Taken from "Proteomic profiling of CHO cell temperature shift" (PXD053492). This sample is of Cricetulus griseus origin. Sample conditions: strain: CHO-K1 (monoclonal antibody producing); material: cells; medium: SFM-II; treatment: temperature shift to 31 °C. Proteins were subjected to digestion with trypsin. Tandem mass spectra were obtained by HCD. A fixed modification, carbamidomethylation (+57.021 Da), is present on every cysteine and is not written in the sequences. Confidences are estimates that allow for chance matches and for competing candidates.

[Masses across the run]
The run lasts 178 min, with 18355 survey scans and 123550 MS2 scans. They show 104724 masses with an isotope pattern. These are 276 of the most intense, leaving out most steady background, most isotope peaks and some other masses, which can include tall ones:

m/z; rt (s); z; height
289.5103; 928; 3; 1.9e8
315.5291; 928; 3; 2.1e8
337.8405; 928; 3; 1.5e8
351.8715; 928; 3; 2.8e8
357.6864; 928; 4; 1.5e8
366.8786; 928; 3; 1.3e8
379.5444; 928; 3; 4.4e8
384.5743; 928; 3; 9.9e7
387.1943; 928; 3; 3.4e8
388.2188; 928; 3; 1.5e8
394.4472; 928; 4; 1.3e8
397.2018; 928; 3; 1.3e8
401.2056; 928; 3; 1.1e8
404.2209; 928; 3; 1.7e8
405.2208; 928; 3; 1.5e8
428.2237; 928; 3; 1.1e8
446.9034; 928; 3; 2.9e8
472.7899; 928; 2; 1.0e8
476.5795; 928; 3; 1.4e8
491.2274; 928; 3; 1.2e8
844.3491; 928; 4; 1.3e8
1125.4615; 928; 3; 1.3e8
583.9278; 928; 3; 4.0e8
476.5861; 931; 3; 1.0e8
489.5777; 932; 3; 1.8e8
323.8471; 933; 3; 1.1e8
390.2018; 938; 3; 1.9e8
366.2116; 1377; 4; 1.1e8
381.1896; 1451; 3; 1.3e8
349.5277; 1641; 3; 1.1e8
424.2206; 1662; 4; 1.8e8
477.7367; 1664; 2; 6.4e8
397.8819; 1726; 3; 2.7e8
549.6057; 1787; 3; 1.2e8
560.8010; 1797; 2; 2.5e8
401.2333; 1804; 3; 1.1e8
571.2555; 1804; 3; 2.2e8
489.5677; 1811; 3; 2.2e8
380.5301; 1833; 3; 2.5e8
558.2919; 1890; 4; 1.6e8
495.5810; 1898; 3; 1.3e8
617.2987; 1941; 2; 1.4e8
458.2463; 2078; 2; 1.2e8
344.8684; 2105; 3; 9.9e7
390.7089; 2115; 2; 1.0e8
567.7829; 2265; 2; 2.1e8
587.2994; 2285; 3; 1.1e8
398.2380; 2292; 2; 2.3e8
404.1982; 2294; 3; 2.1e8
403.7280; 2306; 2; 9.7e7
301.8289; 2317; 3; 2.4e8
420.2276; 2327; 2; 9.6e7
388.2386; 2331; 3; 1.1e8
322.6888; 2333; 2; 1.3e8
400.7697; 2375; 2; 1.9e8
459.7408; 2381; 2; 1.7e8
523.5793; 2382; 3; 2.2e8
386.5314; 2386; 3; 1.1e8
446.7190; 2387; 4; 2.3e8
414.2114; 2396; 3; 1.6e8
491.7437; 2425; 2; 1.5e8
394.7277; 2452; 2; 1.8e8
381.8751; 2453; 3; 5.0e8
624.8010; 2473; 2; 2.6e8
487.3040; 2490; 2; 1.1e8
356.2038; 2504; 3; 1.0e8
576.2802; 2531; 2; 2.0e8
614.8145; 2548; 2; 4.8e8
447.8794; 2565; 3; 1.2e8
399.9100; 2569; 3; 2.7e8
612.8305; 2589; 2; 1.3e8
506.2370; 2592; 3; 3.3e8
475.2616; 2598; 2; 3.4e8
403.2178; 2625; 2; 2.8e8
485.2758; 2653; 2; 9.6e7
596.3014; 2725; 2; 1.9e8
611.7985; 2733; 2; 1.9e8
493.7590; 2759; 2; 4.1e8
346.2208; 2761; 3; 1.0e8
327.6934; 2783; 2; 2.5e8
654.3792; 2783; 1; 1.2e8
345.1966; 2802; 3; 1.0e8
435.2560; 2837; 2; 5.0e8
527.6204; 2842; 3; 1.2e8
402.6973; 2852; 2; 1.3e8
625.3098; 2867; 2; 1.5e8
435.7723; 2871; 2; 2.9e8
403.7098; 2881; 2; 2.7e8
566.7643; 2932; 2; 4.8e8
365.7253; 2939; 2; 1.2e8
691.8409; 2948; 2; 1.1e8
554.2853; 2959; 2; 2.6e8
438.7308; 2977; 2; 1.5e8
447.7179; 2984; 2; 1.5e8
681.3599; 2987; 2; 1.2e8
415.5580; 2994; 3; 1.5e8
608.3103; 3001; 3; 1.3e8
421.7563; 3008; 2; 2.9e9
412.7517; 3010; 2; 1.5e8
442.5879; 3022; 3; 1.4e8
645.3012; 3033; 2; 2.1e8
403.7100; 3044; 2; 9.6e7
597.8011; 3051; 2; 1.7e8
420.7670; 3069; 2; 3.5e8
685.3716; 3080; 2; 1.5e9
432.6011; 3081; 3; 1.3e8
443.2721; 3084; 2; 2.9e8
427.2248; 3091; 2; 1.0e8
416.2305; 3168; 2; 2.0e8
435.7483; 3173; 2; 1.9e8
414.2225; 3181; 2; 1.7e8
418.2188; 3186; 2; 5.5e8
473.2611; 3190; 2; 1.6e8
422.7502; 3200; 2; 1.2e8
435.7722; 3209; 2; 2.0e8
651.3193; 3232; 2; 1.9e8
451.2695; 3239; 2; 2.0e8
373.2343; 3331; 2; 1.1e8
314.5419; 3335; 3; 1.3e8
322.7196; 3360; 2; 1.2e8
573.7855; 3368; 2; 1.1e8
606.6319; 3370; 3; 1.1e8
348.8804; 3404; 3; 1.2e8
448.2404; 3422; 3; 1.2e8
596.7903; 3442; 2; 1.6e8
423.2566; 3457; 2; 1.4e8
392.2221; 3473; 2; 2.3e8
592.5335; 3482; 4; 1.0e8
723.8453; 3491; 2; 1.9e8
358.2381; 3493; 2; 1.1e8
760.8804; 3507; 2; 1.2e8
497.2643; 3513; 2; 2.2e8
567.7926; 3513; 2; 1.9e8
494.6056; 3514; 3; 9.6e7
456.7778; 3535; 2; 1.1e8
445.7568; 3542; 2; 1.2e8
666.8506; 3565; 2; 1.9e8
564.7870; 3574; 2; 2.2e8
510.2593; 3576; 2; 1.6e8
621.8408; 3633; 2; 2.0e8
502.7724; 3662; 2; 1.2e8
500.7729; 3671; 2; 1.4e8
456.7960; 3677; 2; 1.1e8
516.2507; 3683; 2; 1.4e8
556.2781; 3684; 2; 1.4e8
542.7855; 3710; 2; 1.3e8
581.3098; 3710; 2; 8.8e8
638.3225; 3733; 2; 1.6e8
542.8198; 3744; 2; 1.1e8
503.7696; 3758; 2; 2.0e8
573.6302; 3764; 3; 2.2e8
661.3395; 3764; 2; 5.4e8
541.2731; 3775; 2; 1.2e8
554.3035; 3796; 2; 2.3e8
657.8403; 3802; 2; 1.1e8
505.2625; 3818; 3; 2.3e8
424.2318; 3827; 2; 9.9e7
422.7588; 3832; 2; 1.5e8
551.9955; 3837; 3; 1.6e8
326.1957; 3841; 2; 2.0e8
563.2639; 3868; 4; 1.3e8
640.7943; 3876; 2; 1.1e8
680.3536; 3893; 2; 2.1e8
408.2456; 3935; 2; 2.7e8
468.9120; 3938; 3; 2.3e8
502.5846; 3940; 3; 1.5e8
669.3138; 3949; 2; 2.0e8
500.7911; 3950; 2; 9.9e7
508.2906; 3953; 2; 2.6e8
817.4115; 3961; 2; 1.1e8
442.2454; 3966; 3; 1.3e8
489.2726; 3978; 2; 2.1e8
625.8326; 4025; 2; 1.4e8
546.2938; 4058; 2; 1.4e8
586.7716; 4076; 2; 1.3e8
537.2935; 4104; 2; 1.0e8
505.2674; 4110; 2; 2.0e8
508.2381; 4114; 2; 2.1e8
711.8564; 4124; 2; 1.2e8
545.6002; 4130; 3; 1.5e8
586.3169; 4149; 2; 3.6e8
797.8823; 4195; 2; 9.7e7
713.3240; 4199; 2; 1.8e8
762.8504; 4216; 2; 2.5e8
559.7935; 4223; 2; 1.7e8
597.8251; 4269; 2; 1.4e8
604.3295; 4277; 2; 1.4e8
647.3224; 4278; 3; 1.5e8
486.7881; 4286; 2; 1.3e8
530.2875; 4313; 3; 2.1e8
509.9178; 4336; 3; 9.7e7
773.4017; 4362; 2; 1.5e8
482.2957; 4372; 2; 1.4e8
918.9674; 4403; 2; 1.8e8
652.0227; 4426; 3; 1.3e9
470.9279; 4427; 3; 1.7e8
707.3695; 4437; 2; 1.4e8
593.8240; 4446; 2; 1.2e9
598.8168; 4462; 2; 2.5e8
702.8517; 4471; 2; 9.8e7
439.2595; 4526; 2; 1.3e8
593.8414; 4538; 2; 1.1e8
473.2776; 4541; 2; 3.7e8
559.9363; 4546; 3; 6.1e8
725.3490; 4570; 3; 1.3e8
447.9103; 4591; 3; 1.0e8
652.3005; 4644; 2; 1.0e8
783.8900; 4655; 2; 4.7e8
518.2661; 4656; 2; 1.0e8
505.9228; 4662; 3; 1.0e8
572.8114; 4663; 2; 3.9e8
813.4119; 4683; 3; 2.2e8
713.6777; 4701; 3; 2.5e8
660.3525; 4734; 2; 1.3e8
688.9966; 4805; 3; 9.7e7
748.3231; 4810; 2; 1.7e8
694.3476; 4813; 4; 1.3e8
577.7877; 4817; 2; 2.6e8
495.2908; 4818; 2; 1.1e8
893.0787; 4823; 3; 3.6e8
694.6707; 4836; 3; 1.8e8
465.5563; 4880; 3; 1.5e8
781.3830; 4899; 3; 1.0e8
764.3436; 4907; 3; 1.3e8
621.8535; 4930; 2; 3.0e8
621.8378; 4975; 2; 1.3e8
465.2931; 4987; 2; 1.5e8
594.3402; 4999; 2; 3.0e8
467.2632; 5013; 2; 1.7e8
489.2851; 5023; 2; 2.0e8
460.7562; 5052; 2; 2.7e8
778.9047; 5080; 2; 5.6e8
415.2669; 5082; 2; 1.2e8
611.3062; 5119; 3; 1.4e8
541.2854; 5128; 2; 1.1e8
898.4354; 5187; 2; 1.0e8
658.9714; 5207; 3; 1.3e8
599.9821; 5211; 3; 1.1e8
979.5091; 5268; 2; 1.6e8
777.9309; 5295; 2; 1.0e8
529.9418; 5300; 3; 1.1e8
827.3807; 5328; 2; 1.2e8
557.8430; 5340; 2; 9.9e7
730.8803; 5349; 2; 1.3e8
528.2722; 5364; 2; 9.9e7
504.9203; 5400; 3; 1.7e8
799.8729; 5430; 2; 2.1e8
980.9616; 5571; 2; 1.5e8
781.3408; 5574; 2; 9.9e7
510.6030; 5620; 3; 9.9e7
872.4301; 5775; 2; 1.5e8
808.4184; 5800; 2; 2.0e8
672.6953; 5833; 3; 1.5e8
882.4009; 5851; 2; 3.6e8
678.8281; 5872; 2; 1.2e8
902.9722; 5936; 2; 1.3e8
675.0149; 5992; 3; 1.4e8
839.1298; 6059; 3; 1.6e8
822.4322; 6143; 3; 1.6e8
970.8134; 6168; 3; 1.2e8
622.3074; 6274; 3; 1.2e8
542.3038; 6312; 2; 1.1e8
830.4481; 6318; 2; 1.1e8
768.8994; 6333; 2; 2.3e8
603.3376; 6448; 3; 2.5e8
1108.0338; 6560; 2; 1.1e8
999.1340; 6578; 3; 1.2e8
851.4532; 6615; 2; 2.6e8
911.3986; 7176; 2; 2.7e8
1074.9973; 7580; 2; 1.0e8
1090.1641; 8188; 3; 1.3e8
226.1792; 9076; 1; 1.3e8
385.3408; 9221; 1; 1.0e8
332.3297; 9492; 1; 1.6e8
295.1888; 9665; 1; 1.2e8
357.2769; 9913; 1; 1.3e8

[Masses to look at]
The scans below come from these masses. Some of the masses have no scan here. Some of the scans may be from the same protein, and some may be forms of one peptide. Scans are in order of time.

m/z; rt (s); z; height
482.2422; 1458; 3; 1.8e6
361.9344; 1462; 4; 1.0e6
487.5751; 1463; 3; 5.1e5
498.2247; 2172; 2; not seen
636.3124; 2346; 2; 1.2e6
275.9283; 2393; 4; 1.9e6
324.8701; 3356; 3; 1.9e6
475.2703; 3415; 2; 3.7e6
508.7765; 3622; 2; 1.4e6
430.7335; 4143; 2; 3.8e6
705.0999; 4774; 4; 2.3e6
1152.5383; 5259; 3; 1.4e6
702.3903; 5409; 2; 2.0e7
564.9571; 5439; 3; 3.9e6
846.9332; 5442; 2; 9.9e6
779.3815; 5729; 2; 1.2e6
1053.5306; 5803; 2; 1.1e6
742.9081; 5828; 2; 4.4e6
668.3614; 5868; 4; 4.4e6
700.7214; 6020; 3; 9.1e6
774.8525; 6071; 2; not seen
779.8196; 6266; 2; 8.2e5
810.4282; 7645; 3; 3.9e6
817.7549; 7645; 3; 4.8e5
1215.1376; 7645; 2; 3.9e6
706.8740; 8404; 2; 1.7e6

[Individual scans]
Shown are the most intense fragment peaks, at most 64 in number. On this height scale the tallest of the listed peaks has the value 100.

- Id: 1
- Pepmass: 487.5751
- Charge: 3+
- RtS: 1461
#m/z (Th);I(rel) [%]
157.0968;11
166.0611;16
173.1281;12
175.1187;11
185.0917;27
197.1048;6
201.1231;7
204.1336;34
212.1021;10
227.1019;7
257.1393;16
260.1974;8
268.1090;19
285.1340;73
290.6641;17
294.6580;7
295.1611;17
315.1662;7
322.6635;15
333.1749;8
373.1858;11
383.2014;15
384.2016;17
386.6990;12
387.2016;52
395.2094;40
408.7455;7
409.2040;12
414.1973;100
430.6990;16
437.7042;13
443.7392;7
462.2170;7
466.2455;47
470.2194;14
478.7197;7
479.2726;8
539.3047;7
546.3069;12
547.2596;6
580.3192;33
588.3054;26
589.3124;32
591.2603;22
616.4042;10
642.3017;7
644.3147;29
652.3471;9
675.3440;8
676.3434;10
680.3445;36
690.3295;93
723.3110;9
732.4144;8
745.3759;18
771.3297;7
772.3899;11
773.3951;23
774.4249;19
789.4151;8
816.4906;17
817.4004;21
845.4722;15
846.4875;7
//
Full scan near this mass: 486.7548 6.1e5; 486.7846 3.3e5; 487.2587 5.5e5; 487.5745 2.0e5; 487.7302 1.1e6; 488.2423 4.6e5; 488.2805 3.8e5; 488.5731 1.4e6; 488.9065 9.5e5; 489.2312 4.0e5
Match: GRPGPSAGHPQM(+15.99)PR, 90%
Fragment assignments: parent-CH4SO+++ = 466.25; b8 = 680.34; y5-CH4SO = 580.32; y5 = 644.31; b9 = 817.40; y5-CH4SO++ = 290.66; y5++ = 322.66; b9++ = 409.20; y1 = 175.12; a8 = 652.35; b2-NH3 = 197.10; y4 = 547.26
Probable co-eluting peptide: FHVEEEGK (2+, m/z 487.73): y2 = 204.13; b2 = 285.13; y3 = 333.17; b3 = 384.20; y4 = 462.22; y5 = 591.26; y6 = 690.33; b6 = 771.33

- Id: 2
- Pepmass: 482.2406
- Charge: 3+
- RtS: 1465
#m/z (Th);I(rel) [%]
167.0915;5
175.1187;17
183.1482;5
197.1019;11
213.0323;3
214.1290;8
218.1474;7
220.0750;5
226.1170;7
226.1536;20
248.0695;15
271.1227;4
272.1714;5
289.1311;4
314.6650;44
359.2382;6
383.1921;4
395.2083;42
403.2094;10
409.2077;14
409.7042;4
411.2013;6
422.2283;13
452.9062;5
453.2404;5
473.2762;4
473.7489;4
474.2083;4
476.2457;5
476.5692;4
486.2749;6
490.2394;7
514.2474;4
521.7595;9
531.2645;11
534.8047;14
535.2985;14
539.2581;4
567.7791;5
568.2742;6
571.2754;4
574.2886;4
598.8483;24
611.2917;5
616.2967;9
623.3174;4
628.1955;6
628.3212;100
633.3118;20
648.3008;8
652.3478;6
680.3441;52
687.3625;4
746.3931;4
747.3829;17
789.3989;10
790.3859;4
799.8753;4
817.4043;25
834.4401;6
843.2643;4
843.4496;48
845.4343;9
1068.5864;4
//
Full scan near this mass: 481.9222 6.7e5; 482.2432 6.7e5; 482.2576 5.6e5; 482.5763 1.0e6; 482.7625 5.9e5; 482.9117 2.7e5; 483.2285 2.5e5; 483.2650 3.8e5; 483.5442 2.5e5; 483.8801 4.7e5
Compared with scan 1, this peptide measures about 16.00 Da lighter. Shared peaks include scan 1's b8, b9, b9++ and y1. Shifted by that mass, divided by the ion's charge: that scan's y4 to 531.26, y5 to 628.32, y5++ to 314.67.
Match: GRPGPSAGHPQMPR, 90%
Fragment assignments: y5 = 628.32; b8 = 680.34; y5++ = 314.67; b9 = 817.40; y1 = 175.12; b9++ = 409.21; b2-NH3 = 197.10; y4 = 531.26; y3 = 403.21; b11++ = 521.76; y12++ = 616.30; b2 = 214.13; PQ internal = 226.12; a8 = 652.35; y12+++ = 411.20; y5-NH3 = 611.29; y2 = 272.17; parent-H2O+++ = 476.25; y11++ = 567.78; parent-NH3+++ = 476.57; y10++ = 539.26; y6++ = 383.19; y4-NH3 = 514.25; b7 = 623.32
Probable co-eluting peptide: SCKPKPICNLAR (3+, m/z 481.92): b2 = 248.07; y3 = 359.24; y5 = 633.31; y6 = 746.39; y7 = 843.45; y9 = 1068.59

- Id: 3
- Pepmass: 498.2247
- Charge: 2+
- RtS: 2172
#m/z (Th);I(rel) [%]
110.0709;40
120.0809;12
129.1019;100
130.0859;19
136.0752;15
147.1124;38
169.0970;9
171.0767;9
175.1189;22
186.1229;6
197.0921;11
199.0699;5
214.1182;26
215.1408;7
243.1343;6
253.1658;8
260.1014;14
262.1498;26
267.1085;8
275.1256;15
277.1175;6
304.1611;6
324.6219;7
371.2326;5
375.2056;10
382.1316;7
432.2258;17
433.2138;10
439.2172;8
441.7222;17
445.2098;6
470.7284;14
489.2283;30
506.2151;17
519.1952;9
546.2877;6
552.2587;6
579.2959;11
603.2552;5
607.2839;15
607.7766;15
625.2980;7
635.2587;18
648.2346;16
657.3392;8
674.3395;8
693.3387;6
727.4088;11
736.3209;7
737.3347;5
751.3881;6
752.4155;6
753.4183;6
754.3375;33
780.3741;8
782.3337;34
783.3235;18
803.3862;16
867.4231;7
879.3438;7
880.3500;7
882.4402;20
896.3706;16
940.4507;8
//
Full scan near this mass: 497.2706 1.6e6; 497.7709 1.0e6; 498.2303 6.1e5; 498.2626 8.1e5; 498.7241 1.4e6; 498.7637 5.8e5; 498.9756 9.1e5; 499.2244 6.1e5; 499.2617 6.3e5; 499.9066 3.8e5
Match: VNFEEDSR, 99%
Fragment assignments: y6 = 782.33; b2 = 214.12; y2 = 262.15; y1 = 175.12; y5 = 635.26; y4 = 506.22; y7 = 896.37; F immonium = 120.08; b2-NH3 = 197.09; y7-NH3 M+1 = 880.35; y7-NH3 = 879.34; a2 = 186.12
Probable co-eluting peptide: HHEDEIQYHEQEIER (4+, m/z 498.73): b2 = 275.13; y2 = 304.16; b4 = 519.20; y4 = 546.29; b5 = 648.23; y5 = 674.34; y6 = 803.39; y7 = 940.45

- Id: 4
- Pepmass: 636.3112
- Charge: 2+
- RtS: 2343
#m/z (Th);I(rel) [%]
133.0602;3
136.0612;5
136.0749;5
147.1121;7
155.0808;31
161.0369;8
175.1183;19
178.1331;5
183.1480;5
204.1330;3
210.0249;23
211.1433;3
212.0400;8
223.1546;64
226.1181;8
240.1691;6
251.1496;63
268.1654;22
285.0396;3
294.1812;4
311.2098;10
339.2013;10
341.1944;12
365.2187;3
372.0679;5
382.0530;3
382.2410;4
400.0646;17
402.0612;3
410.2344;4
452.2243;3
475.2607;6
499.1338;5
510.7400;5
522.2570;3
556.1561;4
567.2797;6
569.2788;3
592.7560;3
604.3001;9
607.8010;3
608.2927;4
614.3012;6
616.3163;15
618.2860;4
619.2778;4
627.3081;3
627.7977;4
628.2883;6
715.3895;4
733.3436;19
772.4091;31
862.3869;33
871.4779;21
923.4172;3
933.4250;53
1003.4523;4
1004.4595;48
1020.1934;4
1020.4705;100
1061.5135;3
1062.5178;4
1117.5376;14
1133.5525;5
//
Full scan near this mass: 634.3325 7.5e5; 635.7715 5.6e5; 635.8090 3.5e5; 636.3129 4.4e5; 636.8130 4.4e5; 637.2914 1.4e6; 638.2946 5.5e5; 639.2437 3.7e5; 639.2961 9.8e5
Match: GPLAAEEETQAR, 99%
Fragment assignments: y8 = 933.43; y9 = 1004.46; y7 = 862.39; b2 = 155.08; b3 = 268.17; y1 = 175.12; y6 = 733.34; y10 = 1117.54; b4 = 339.20; y5 = 604.30; y4 = 475.26; a3 = 240.17; b5 = 410.23; parent-NH3++ = 627.80; a5 = 382.24; parent-H2O++ = 627.31; y11++ = 607.80

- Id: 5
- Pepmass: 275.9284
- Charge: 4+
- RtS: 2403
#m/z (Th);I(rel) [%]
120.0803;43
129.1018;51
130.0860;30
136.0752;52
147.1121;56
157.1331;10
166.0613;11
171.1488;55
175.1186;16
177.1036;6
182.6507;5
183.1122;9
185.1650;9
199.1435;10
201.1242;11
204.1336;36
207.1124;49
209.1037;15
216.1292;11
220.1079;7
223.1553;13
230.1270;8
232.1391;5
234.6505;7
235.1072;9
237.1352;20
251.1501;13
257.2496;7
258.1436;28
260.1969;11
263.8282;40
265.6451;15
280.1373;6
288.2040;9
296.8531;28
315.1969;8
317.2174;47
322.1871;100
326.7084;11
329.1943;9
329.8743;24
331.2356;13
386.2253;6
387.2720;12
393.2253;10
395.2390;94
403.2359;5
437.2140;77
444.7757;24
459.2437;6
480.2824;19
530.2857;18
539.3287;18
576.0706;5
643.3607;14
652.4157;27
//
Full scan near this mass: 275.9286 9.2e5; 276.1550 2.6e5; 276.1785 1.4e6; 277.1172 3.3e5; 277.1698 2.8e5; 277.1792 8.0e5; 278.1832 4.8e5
Match: IVVHLAHALK, 99%
Fragment assignments: HLA internal = 322.19; y7++ = 395.24; y1 = 147.11; y1-H2O = 129.10; y7+++ = 263.83; y1-NH3 = 130.09; y8+++ = 296.85; y6 = 652.42; y9+++ = 329.87; y8++ = 444.78; y5 = 539.33; y3 = 331.24; y2 = 260.20; y6++ = 326.71; LAHA internal = 393.23; a2 = 185.17; y4++ = 234.65; HLAH internal = 459.24

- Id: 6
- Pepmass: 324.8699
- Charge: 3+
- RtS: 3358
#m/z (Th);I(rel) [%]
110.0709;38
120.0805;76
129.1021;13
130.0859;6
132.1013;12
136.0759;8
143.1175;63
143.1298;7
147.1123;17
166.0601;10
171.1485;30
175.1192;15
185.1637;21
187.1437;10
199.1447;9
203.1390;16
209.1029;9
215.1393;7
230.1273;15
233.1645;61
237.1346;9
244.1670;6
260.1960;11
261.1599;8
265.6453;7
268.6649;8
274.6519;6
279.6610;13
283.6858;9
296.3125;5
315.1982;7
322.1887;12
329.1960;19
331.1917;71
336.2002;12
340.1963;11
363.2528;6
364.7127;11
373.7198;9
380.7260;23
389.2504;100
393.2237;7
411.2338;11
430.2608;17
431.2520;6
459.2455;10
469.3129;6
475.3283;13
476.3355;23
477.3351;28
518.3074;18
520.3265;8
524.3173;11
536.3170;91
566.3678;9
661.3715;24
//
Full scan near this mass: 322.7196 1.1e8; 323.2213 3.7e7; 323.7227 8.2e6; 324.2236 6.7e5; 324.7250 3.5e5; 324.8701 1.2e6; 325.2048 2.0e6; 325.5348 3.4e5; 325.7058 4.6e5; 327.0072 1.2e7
Compared with scan 5, the neutral mass is about 128.10 Da lighter. Moved by the same mass, divided by the ion's charge: that scan's y2 to 132.10 (y1 here), y3 to 203.14 (y2 here), y5 to 411.23 (y4 here), y6 to 524.32 (y5 here), y7++ to 331.19 (y6++ here).
Match: IVVHLAHAL, 99%
Fragment assignments: y6++ = 331.19; H immonium = 110.07; y6 = 661.37; y7++ = 380.73; a2 = 185.16; y8++ = 430.26; y2 = 203.14; y1 = 132.10; y3-H2O = 322.19; VVH internal = 336.20; y3 = 340.20; y5 = 524.32; y4 = 411.23; HLAH internal = 459.25; y4-H2O = 393.22

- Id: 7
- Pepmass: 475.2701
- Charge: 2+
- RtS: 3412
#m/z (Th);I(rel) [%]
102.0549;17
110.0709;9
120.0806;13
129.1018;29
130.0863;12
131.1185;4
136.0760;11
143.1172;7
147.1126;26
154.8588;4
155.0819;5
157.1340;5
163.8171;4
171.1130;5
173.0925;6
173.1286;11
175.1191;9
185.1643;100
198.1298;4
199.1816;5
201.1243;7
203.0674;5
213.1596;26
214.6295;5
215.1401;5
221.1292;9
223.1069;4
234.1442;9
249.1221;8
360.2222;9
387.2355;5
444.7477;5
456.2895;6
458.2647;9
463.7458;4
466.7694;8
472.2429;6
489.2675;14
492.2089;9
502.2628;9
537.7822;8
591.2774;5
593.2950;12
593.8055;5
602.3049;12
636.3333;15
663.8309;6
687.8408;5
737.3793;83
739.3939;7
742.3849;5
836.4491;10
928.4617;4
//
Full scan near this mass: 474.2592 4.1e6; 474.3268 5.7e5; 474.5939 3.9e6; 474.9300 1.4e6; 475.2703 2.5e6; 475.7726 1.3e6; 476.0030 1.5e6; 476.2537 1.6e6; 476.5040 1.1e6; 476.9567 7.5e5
Match: LVTFENVK, 99%
Fragment assignments: a2 = 185.16; y6 = 737.38; y1-H2O = 129.10; y1 = 147.11; b2 = 213.16; E immonium = 102.05; y5 = 636.33; y4 = 489.27; F immonium = 120.08; y1-NH3 = 130.09; VT-CO internal = 173.13; y7 = 836.45; TFEN internal = 492.21; TF-CO internal = 221.13; y3 = 360.22; TF internal = 249.12; VT internal = 201.12; y4-NH3 = 472.24

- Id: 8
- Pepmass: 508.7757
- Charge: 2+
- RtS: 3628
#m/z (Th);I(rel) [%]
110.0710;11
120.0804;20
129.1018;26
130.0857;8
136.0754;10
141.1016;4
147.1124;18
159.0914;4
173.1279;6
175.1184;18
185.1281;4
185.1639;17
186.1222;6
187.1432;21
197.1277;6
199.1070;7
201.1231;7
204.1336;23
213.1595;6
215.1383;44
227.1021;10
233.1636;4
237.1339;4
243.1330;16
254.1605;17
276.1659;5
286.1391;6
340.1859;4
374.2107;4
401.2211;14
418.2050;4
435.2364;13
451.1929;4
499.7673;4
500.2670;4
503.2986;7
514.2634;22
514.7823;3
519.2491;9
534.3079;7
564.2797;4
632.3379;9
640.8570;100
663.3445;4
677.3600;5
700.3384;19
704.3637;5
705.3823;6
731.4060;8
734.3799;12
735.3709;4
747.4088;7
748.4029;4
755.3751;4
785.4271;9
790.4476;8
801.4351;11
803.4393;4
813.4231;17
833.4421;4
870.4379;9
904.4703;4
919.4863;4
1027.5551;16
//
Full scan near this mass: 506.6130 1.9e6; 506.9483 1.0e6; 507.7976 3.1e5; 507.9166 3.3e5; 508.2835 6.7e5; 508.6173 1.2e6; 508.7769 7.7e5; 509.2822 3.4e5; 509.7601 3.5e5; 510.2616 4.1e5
Match: PELLLSCGK, 99%
Fragment assignments: y1-H2O = 129.10; y2 = 204.13; y1 = 147.11; b7 = 813.42; b2 = 227.10; b8 = 870.44; y1-NH3 = 130.09; y7 = 790.45; a2 = 199.11; y2-H2O = 186.12; y6 = 677.36; y8 = 919.49; y5 = 564.28; parent-H2O++ M+1 = 500.27; b3 = 340.19; y4 = 451.19; parent-H2O++ = 499.77

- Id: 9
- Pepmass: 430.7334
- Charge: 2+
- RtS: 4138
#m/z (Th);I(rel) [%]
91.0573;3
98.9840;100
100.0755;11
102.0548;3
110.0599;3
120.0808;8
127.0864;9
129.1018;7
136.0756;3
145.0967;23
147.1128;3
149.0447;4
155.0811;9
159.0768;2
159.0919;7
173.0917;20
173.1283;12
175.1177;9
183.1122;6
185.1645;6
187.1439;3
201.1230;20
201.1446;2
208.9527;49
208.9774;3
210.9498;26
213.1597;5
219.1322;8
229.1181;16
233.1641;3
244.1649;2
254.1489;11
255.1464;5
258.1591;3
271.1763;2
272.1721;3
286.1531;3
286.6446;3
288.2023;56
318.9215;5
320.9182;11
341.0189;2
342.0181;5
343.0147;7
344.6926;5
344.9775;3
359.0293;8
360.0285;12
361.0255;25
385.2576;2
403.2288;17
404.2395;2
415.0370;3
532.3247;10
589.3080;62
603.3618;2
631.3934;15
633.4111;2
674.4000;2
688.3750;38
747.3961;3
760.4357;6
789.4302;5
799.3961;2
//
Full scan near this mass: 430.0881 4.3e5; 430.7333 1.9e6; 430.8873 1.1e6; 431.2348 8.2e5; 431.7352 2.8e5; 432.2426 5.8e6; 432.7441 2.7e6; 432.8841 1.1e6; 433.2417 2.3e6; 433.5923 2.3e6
Match: ATVWDLR, 99%
Fragment assignments: y4 = 589.31; y2 = 288.20; y5 = 688.38; a2 = 145.10; b2 = 173.09; y3 = 403.23; b3-H2O = 254.15; y1 = 175.12; b2-H2O = 155.08; W immonium = 159.09; y6 = 789.43; y5++ = 344.69; y4-NH3++ = 286.64; y4-H2O++ = 286.15; y2-NH3 = 271.18; a3 = 244.16
Probable co-eluting peptide: VEVFLPR (2+, m/z 430.25): b2 = 229.12; y2 = 272.17; y3 = 385.26; y4 = 532.32; y5 = 631.39; y6 = 760.44

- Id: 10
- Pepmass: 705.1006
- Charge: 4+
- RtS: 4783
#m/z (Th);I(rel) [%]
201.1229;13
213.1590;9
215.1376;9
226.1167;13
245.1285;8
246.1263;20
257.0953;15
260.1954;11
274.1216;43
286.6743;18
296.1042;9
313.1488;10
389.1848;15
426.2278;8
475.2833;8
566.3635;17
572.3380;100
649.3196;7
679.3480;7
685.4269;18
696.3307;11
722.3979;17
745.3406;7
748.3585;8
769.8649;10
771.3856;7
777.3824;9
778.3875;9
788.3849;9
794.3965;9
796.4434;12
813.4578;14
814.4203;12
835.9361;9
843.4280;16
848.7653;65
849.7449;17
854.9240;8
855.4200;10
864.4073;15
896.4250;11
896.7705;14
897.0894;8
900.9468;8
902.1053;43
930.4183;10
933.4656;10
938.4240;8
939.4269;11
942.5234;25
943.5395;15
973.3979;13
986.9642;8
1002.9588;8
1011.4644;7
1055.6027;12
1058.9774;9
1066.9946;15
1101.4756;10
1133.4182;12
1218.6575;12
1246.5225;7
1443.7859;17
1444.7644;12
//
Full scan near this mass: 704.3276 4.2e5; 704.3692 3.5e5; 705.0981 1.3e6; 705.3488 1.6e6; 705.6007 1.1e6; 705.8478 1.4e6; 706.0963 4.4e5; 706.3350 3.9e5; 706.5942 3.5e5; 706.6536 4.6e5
Match: LCYNSDHENLKPQYLEQLPSQLK, 99%
Fragment assignments: y5 = 572.34; y21+++ = 848.77; b2 = 274.12; y22+++ = 902.11; y8 = 942.52; a2 = 246.13; y5++ = 286.67; y6 = 685.43; y12 = 1443.79; y12++ = 722.40; b17++ = 1066.99; PQ internal = 226.12; y10 = 1218.66; y9 = 1055.60; y7-NH3 = 796.44; b9 = 1133.42; y2 = 260.20; PSQ internal = 313.15; y20+++ = 794.40; b16++ = 1002.96; y4 = 475.28; b15++ = 938.42; b10 = 1246.52

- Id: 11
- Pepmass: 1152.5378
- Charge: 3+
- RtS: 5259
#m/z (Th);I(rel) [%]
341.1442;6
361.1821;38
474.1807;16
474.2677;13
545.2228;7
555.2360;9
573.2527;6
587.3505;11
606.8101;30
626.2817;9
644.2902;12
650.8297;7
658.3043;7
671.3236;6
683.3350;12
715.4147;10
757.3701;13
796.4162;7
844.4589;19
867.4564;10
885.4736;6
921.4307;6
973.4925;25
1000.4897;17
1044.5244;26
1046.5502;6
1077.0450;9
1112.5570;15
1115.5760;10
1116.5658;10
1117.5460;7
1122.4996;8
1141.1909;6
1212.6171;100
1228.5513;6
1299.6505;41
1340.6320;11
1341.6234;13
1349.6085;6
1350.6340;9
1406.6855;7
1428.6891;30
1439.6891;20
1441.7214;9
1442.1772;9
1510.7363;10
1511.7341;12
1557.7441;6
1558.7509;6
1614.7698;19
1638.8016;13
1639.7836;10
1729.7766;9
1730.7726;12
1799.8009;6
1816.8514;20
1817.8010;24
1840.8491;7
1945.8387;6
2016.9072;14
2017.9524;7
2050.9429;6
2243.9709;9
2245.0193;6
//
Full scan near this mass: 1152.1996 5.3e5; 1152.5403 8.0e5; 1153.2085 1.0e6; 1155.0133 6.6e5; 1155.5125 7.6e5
Match: VDGSDVALKDPDQVAQ(+0.98)SDGEESPAAEEQLLGER, 50%; alternatively VDGSDVALKDPDQVAQSDGEESPAAEEQLLGER with an M+1 precursor, 10%; alternatively something unlisted, 40%
Fragment assignments for the first candidate: y11 = 1212.62; y12 = 1299.65; y3 = 361.18; y11++ = 606.81; y13 = 1428.69; y9 = 1044.52; y8 = 973.49; b14 = 1439.69; y17 = 1816.85; y15 = 1614.77; y7 = 844.46; b10 = 1000.49; b5 = 474.18; y19 = 2016.91; y25-NH3++ = 1341.62; b8 = 757.37; y4 = 474.27; b15 M+1 = 1511.73; b7 = 644.29; y16 M+1 = 1730.77; b13 = 1340.63; y5 = 587.35; b9-H2O = 867.46; b16 = 1639.78; y10 = 1115.58; y6 = 715.41; b15 = 1510.74; b6-H2O = 555.24; y16 = 1729.78; b7-H2O = 626.28; b22 = 2243.97; y27++ = 1442.18; b22++ = 1122.50; y26++ = 1406.69; y17-NH3 = 1799.80; b4-H2O = 341.14; y14 M+1 = 1558.75; y14 = 1557.74; b6 = 573.25; y23++ = 1228.55; b18++ = 921.43; y18 = 1945.84; b9 = 885.47

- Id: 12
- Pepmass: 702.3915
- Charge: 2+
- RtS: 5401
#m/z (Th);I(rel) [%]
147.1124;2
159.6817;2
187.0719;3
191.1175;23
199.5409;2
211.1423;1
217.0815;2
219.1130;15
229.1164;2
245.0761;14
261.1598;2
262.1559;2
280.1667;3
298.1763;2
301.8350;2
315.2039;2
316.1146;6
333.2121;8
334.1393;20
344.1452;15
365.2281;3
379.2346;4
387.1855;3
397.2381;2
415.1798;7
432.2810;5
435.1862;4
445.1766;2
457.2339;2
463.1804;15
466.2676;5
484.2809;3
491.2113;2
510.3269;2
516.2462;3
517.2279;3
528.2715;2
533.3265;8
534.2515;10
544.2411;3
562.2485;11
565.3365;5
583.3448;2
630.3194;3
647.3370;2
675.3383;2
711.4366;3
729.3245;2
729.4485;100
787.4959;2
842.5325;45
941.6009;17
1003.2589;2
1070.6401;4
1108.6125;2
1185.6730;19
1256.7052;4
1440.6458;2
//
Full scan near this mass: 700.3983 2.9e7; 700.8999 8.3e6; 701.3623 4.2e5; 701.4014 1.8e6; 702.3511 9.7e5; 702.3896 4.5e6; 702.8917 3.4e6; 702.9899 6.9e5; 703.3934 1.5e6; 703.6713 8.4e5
Match: FADEVIPVTVSVK, 99%
Fragment assignments: y7 = 729.45; y8 = 842.53; a2 = 191.12; b3 = 334.14; y11 = 1185.67; y9 = 941.60; DEV internal = 344.15; b2 = 219.11; b4 = 463.18; DE internal = 245.08; b5 = 562.25; a5 = 534.25; y3 = 333.21; y5 = 533.33; ADEV internal = 415.18; ADE internal = 316.11; y4 = 432.28; y10 = 1070.64; y12 = 1256.71; a4 = 435.19; AD internal = 187.07; b5-H2O = 544.24; y7++ = 365.23; PVT-H2O internal = 280.17; y7-H2O = 711.44; b6 = 675.34; DE-CO internal = 217.08; PVTVSV internal = 583.34; PVT internal = 298.18; y1 = 147.11; EV internal = 229.12; a6 = 647.34; y3-H2O = 315.20; IP internal = 211.14

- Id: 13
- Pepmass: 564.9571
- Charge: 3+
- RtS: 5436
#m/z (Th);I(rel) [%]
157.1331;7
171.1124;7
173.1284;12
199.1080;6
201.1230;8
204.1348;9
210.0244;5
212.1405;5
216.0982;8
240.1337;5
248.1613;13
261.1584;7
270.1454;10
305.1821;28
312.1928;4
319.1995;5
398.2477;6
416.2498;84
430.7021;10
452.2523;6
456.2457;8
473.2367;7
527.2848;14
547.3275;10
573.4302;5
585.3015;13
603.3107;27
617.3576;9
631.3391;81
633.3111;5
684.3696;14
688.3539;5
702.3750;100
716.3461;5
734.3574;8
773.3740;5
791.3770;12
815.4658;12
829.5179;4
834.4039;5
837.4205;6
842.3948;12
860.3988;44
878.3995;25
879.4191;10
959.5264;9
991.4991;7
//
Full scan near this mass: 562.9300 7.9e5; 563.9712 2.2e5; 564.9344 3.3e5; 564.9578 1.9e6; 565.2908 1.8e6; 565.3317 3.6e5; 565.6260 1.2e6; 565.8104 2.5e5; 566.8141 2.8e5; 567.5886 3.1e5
Match: TPIGSFMGSLASQPATK, 98%
Fragment assignments: y7 = 702.38; y4 = 416.25; y6 = 631.34; b9-H2O = 860.40; b6 = 603.31; b9 = 878.40; y7-H2O = 684.37; y5-NH3 = 527.28; b6-H2O = 585.30; y2 = 248.16; b8 = 791.38; y8 = 815.47; SL-CO internal = 173.13; PAT internal = 270.15; y10 = 959.53; b7 = 734.36; SL internal = 201.12; SQ internal = 216.10; b5 = 456.25; b10 = 991.50; a2 = 171.11; b2 = 199.11; y4-H2O = 398.25; b8-H2O = 773.37; y3 = 319.20; PIGSFM internal = 633.31; b7-H2O = 716.35; b3 = 312.19

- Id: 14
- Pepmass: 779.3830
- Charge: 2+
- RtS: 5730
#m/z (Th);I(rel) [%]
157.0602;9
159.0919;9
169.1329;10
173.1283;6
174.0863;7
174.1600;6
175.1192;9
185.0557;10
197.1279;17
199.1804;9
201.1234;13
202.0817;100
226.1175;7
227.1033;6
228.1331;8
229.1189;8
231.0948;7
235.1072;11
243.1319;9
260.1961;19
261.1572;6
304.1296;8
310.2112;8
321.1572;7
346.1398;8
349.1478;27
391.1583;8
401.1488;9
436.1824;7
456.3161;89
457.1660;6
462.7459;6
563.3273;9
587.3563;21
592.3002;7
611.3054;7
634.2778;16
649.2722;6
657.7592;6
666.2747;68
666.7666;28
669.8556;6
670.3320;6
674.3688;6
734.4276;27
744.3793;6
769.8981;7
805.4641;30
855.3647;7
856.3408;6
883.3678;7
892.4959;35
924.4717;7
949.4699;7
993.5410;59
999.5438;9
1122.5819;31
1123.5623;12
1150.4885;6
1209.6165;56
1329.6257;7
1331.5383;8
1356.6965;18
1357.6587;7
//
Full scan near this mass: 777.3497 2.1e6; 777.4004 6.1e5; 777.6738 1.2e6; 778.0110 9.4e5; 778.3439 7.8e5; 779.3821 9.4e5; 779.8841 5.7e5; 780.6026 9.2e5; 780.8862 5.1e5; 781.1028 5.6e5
Match: SNFSETSAFMPVLK, 99%
Fragment assignments: b2 = 202.08; y4 = 456.32; b6 = 666.27; y9 = 993.54; y11 = 1209.62; y8 = 892.50; y10 = 1122.58; y7 = 805.46; b3 = 349.15; y6 = 734.43; y5 = 587.36; y2 = 260.20; y12 = 1356.70; PV internal = 197.13; FS internal = 235.11; PV-CO internal = 169.13; b2-NH3 = 185.06; PVL internal = 310.21; ET internal = 231.09; a2 = 174.09; b4 = 436.18; a3 = 321.16; y12-NH3++ = 670.33

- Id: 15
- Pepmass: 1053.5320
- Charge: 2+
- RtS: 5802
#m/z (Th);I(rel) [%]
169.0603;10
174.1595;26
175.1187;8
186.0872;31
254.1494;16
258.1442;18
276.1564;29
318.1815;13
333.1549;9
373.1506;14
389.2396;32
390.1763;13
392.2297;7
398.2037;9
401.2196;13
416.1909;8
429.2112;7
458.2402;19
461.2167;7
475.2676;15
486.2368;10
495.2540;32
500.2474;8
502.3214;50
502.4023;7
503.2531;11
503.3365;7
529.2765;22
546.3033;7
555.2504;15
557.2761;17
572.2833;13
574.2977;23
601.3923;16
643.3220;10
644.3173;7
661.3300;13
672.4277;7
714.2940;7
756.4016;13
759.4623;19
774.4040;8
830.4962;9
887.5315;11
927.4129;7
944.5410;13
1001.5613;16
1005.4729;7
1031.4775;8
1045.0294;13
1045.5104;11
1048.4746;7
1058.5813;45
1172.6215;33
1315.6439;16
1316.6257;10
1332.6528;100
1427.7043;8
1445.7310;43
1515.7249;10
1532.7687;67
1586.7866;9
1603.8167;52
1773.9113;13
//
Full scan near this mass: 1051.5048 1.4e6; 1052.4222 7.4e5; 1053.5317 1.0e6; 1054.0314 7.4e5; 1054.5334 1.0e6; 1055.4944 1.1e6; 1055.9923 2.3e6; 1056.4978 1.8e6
Match: GQFGLASICNGGGGASAVLIEK, 99%
Fragment assignments: y14 = 1332.65; y16 = 1532.77; y17 = 1603.82; y4 = 502.32; y12 = 1058.58; y15 = 1445.73; y13 = 1172.62; y3 = 389.24; b2 = 186.09; y2 = 276.16; b6 = 574.30; y7 = 759.46; y2-H2O = 258.14; b6-NH3 = 557.28; y14-NH3 = 1315.64; y5 = 601.39; y11 = 1001.56; a5 = 475.27; b4-NH3 = 373.15; b7 = 661.33; parent-NH3++ = 1045.03; FGL internal = 318.18; b4 = 390.18; b8-H2O = 756.40; y19 = 1773.91; y10 = 944.54; b5 = 503.25; b5-NH3 = 486.24; b2-NH3 = 169.06; b7-H2O = 643.32; y17-NH3 = 1586.79; y8 = 830.50; b3 = 333.15; b8 = 774.40; a6 = 546.30; b10 = 1048.47; y6 = 672.43

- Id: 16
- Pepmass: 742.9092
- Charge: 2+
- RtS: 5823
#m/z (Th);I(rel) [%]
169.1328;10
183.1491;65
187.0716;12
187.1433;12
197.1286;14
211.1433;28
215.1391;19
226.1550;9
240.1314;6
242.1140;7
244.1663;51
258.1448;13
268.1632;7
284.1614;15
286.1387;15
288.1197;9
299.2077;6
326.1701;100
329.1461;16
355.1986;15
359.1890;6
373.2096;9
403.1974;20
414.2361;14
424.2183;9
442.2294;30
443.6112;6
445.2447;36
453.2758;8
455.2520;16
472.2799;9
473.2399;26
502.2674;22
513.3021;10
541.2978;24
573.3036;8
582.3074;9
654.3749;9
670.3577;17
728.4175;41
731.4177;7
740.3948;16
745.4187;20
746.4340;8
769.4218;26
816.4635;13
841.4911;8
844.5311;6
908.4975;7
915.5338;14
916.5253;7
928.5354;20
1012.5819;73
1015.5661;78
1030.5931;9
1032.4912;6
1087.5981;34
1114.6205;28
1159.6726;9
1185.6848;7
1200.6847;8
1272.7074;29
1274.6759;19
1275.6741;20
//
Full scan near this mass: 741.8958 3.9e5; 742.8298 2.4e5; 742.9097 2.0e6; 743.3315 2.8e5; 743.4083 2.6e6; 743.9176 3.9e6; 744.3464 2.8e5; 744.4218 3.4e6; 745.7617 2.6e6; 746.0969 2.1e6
Match: PIDFPVAPAYAVPK, 99%
Fragment assignments: b3 = 326.17; y10 = 1012.58; a2 = 183.15; y2 = 244.17; a4 = 445.24; b2 = 211.14; b4 = 473.24; PAYAV internal = 502.27; y7 = 745.42; y12 M+1 = 1275.67; APAY internal = 403.20; y12 = 1274.68; b7 = 740.39; y9 = 915.53; y8 = 816.46; y2-H2O = 226.16; y7++ = 373.21; y11 = 1159.67; PVA internal = 268.16; b9 = 908.50

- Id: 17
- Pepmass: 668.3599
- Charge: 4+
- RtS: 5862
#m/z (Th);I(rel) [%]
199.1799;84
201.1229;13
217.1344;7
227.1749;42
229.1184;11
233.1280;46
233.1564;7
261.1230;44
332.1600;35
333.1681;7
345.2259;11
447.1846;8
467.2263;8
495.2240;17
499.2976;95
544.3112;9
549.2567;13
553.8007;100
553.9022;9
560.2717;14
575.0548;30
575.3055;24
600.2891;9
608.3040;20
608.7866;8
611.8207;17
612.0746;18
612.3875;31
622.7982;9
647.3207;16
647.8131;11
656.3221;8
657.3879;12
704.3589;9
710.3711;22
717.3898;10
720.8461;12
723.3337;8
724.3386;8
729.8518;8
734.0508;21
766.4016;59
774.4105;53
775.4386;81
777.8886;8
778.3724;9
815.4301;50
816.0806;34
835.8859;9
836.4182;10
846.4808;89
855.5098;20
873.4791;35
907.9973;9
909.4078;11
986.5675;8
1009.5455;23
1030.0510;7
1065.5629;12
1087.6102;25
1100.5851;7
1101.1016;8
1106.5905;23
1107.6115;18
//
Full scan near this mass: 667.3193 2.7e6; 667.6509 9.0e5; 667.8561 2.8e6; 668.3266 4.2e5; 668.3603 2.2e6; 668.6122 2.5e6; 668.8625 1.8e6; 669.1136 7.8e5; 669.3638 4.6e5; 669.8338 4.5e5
Match: IIFPAAEDKEQDLITIVGKEDAVR, 90%
Fragment assignments: a2 = 199.18; y21+++ = 766.40; y7 = 774.41; y22+++ = 815.43; b2 = 227.17; y8 = 873.48; y21++++ = 575.05; y10 = 1087.61; y21++++ M+1 = 575.31; y19+++ = 710.37; y20+++ = 734.05; y22++++ M+1 = 612.07; y22++++ = 611.82; y12++ = 657.39; y3 = 345.23; y6 = 717.39; y10++ = 544.31; y9 = 986.57; y20++ = 1100.59
Probable co-eluting peptide: LDPYAYIPLNR (2+, m/z 667.86): b2 = 229.12; y4 = 499.30; b5 = 560.27; y5 = 612.39; b6 = 723.33; b7 = 836.42; y7 = 846.48; y8 = 1009.55

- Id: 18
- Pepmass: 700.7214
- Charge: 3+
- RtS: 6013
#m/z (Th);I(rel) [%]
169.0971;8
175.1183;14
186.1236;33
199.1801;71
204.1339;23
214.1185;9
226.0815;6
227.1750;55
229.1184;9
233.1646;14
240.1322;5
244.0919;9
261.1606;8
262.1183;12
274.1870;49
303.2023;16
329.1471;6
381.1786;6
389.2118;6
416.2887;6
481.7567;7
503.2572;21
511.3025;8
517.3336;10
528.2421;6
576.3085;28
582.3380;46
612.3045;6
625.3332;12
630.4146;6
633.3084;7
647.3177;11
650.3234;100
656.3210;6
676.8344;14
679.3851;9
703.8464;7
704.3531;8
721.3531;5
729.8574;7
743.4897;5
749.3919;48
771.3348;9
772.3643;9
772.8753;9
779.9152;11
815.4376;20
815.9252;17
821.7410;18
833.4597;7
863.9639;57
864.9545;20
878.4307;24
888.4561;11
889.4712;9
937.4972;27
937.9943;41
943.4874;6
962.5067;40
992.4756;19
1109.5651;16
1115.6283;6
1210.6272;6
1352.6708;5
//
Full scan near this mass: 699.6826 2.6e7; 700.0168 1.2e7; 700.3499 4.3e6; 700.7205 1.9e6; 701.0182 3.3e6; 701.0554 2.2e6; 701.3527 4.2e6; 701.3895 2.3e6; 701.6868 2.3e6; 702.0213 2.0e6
Relative to scan 17, the neutral mass is about 570.27 Da lighter. Recurring here: scan 17's b2. Moved by the same mass, divided by the ion's charge: that scan's y8 to 303.20 (y3 here), y9 to 416.29 (y4 here), y10 to 517.33 (y5 here), y20++ to 815.44 (y15++ here), y21+++ to 576.31 (y16+++ here).
Match: IIFPAAEDKEQDLITIVGK, 99%
Fragment assignments: a2 = 199.18; y16++ = 863.96; b2 = 227.18; y17++ M+1 = 937.99; y2-H2O = 186.12; y16+++ = 576.31; y17++ = 937.50; y2 = 204.13; y15++ = 815.44; y3 = 303.20; y17+++ = 625.33; y14++ = 779.92; y5 = 517.33; y10 = 1115.63; y6 = 630.41; y4 = 416.29; PAA internal = 240.13

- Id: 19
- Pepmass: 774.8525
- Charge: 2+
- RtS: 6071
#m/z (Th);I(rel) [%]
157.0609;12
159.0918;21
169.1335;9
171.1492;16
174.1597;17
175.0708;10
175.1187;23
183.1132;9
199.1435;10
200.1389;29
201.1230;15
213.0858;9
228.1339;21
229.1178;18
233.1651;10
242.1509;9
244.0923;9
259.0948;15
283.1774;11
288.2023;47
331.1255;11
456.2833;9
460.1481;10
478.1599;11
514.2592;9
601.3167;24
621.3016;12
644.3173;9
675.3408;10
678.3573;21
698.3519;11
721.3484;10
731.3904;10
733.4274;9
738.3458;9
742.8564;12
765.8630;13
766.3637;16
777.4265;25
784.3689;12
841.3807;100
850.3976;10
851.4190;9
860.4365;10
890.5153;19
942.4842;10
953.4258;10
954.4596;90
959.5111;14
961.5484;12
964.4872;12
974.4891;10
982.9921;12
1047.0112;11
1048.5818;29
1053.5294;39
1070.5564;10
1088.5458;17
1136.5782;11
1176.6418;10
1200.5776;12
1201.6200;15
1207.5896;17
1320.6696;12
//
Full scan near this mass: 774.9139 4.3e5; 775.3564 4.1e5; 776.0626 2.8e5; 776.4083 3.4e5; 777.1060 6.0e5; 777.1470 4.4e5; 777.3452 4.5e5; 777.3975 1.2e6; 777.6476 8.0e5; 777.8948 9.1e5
Match: SSSSM(+15.99)VLGYW(+31.99)DIR, 90%
Fragment assignments: y6 = 841.38; y7 = 954.46; y2 = 288.20; y8 = 1053.53; y1 = 175.12; W immonium = 159.09; DI internal = 229.12; y5-H2O = 766.36; DI-CO internal = 201.12; parent-H2O++ = 765.86; y4 = 621.30; y5 = 784.37; b2-H2O = 157.06; parent-CH4SO++ = 742.86; y9 = 1200.58; b5-H2O = 478.16; y9-CH4SO = 1136.58; b4-H2O = 331.13; b2 = 175.07; y10++ = 644.32; b3-H2O = 244.09

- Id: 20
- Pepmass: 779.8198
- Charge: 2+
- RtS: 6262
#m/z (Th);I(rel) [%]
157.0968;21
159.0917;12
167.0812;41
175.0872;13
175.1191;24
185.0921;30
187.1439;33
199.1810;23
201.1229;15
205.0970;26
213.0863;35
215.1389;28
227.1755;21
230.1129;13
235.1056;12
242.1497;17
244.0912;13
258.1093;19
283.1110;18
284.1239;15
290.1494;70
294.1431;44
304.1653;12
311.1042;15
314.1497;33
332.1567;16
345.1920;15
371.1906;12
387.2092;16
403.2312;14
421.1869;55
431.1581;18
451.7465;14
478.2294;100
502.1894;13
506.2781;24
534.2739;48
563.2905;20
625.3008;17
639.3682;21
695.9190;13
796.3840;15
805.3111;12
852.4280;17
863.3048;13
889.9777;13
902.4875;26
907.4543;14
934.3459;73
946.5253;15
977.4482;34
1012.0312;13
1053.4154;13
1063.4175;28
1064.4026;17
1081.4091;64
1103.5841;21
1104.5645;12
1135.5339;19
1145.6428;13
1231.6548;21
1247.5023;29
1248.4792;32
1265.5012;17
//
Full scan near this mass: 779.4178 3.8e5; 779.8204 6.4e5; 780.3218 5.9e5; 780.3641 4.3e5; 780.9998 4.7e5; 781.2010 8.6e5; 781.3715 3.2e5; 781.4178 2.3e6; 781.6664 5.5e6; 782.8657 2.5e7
Match: APDMSSSEEFPSFGA, 85%; alternatively something unlisted, 15%
Fragment assignments: y5 = 478.23; b9 = 934.35; b10 = 1081.41; y3 = 294.14; b12-H2O = 1247.50; b10-H2O = 1063.42; PDMS internal = 431.16; b12 = 1265.50; y6 = 625.30; b3 = 284.12; b5 = 502.19; a10 = 1053.42; b8 = 805.31

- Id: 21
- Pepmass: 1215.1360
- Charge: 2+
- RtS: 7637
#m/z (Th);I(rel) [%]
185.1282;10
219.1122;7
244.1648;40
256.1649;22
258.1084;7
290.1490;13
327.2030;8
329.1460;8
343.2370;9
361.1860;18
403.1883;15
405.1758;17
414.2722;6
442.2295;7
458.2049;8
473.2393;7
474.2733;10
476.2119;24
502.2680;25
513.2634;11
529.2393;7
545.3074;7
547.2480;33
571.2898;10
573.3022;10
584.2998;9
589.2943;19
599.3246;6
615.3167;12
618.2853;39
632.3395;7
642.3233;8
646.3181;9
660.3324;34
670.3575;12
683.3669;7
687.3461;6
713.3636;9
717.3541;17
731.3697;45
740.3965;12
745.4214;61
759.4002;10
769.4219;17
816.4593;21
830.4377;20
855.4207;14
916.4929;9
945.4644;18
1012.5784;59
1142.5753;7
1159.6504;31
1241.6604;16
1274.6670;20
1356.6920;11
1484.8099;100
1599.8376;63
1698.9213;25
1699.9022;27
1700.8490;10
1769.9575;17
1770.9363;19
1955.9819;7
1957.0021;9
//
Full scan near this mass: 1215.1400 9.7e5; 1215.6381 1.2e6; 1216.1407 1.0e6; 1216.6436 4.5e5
Compared with scan 16, this peptide measures about 944.45 Da heavier. Recurring here: that scan's y2, y7, y8, y10, y11 and y12.
Match: IAAFADAAVDPIDFPVAPAYAVPK, 99%
Fragment assignments: y14 = 1484.81; y15 = 1599.84; y7 = 745.42; y10 = 1012.58; b8 = 731.37; y2 = 244.16; b7 = 660.33; y11 = 1159.65; PAYAV internal = 502.27; b3 = 256.16; y8 = 816.46; y12 = 1274.67; b9 = 830.44; b6 = 589.29; b10 = 945.46; AAFA internal = 361.19; AFAD internal = 405.18; AAF internal = 290.15; b5 = 474.27; b6-H2O = 571.29; b2 = 185.13; b8-H2O = 713.36; y3 = 343.24; ADAA internal = 329.15; b7-H2O = 642.32; PIDF internal = 473.24; a7 = 632.34; ADA internal = 258.11; AF internal = 219.11; y4 = 414.27

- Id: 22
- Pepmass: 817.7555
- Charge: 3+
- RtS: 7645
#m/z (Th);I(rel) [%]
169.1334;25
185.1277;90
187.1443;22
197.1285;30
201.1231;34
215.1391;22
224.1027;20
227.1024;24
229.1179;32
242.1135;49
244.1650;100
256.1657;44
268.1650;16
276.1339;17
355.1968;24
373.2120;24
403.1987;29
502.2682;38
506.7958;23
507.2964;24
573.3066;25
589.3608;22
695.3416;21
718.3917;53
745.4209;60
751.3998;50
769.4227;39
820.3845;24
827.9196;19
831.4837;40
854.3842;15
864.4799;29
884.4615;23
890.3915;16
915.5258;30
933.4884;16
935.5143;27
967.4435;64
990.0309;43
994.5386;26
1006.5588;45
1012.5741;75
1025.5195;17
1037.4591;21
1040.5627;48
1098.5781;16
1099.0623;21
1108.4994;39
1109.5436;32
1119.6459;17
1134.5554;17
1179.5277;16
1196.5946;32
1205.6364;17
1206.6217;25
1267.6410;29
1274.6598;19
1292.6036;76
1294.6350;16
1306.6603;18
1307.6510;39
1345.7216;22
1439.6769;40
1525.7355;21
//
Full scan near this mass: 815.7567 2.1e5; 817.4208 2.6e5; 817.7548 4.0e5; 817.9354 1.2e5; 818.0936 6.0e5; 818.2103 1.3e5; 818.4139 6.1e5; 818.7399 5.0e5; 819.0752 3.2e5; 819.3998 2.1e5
Match: IAAFADAAVDPIDFPVAPAYAVPK plus a sodium ion in place of a proton (+21.982 Da), site not determined, 40%; alternatively something unlisted, 60%
Fragment assignments: y2 = 244.17; b2 = 185.13; b13 = 1292.60; y10 = 1012.57; b10 = 967.44; y7 = 745.42; b3 = 256.17; b14 = 1439.68; y9 = 915.53; APAY internal = 403.20; y10++ M+1 = 507.30; y7++ = 373.21; y10++ = 506.80; y12 = 1274.66; PVA internal = 268.17

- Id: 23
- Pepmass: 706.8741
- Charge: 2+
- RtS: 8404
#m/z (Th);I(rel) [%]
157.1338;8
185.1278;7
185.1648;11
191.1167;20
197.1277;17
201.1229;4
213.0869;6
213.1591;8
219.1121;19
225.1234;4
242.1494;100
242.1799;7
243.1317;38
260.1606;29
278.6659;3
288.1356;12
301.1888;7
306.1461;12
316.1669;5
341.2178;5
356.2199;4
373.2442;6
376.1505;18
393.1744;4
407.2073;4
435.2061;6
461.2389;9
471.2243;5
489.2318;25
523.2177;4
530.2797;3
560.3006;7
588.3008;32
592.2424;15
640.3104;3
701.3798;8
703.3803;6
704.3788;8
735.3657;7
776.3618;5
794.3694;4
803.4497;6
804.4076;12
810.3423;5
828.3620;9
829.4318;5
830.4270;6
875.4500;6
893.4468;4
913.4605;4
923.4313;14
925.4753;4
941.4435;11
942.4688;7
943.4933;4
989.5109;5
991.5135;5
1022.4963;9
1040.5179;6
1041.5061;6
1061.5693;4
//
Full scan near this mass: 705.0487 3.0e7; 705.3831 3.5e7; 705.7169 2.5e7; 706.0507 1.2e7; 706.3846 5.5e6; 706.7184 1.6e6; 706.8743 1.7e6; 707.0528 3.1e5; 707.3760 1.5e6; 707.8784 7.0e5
Match: no peptide assigned

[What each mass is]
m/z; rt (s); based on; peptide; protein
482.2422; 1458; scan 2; GRPGPSAGHPQMPR; Sec31a
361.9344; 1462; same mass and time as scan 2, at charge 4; GRPGPSAGHPQMPR; Sec31a
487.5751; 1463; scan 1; GRPGPSAGHPQM(+15.99)PR; Sec31a
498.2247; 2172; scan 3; VNFEEDSR; Sec31a
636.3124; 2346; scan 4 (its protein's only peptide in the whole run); GPLAAEEETQAR; Flvcr1 (rests on one peptide)
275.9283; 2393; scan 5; IVVHLAHALK; Acat1
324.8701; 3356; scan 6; IVVHLAHAL; Acat1
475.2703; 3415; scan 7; LVTFENVK; Sec31a
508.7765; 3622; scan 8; PELLLSCGK; Sec31a
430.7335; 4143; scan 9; ATVWDLR; Sec31a
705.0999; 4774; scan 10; LCYNSDHENLKPQYLEQLPSQLK; Gstm3
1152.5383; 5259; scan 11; VDGSDVALKDPDQVAQ(+0.98)SDGEESPAAEEQLLGER (only a guess); Sec31a, if the peptide is right
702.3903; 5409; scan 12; FADEVIPVTVSVK; Acat1
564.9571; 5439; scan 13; TPIGSFMGSLASQPATK; Acat1
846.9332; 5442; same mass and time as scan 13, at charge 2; TPIGSFMGSLASQPATK; Acat1
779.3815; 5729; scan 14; SNFSETSAFMPVLK; Sec31a
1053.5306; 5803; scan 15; GQFGLASICNGGGGASAVLIEK; Acat1
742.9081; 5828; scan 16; PIDFPVAPAYAVPK; Acat1
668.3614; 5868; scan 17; IIFPAAEDKEQDLITIVGKEDAVR; Hdlbp
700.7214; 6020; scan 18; IIFPAAEDKEQDLITIVGK; Hdlbp
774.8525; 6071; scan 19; SSSSM(+15.99)VLGYW(+31.99)DIR; Gstm3
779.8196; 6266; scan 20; APDMSSSEEFPSFGA; Hdlbp
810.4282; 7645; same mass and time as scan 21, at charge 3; IAAFADAAVDPIDFPVAPAYAVPK; Acat1
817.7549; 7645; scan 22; IAAFADAAVDPIDFPVAPAYAVPK with a sodium ion in place of a proton (+21.982 Da) (unlocalised) (only a guess); Acat1, if the peptide is right
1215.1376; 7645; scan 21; IAAFADAAVDPIDFPVAPAYAVPK; Acat1
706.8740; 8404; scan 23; unassigned; -

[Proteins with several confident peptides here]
- Scans 1, 2, 3, 7, 8, 9 and 14: 6 peptides of Protein transport protein Sec31A (Sec31a, A0A9J7KCA8). These scans cover residues 193-199, 273-281, 404-411, 479-486, 812-825 and 1226-1239 of its 1250 residues. Scan 11 may belong here too.
- Scans 5, 6, 12, 13, 15, 16 and 21: 7 peptides of Acetyl-CoA acetyltransferase, mitochondrial (Acat1, G3I0C8). These scans cover residues 47-63, 228-240, 309-332, 391-400 and 402-423 of its 424 residues. Scan 22 may belong here too.
- Scans 10 and 19: 2 peptides of Glutathione S-transferase (Gstm3, G3ILF1). These scans cover residues 5-17 and 120-142 of its 227 residues.
- Scans 17, 18 and 20: 3 peptides of Vigilin (Hdlbp, G3H4V0). These scans cover residues 761-784 and 1241-1255 of its 1268 residues.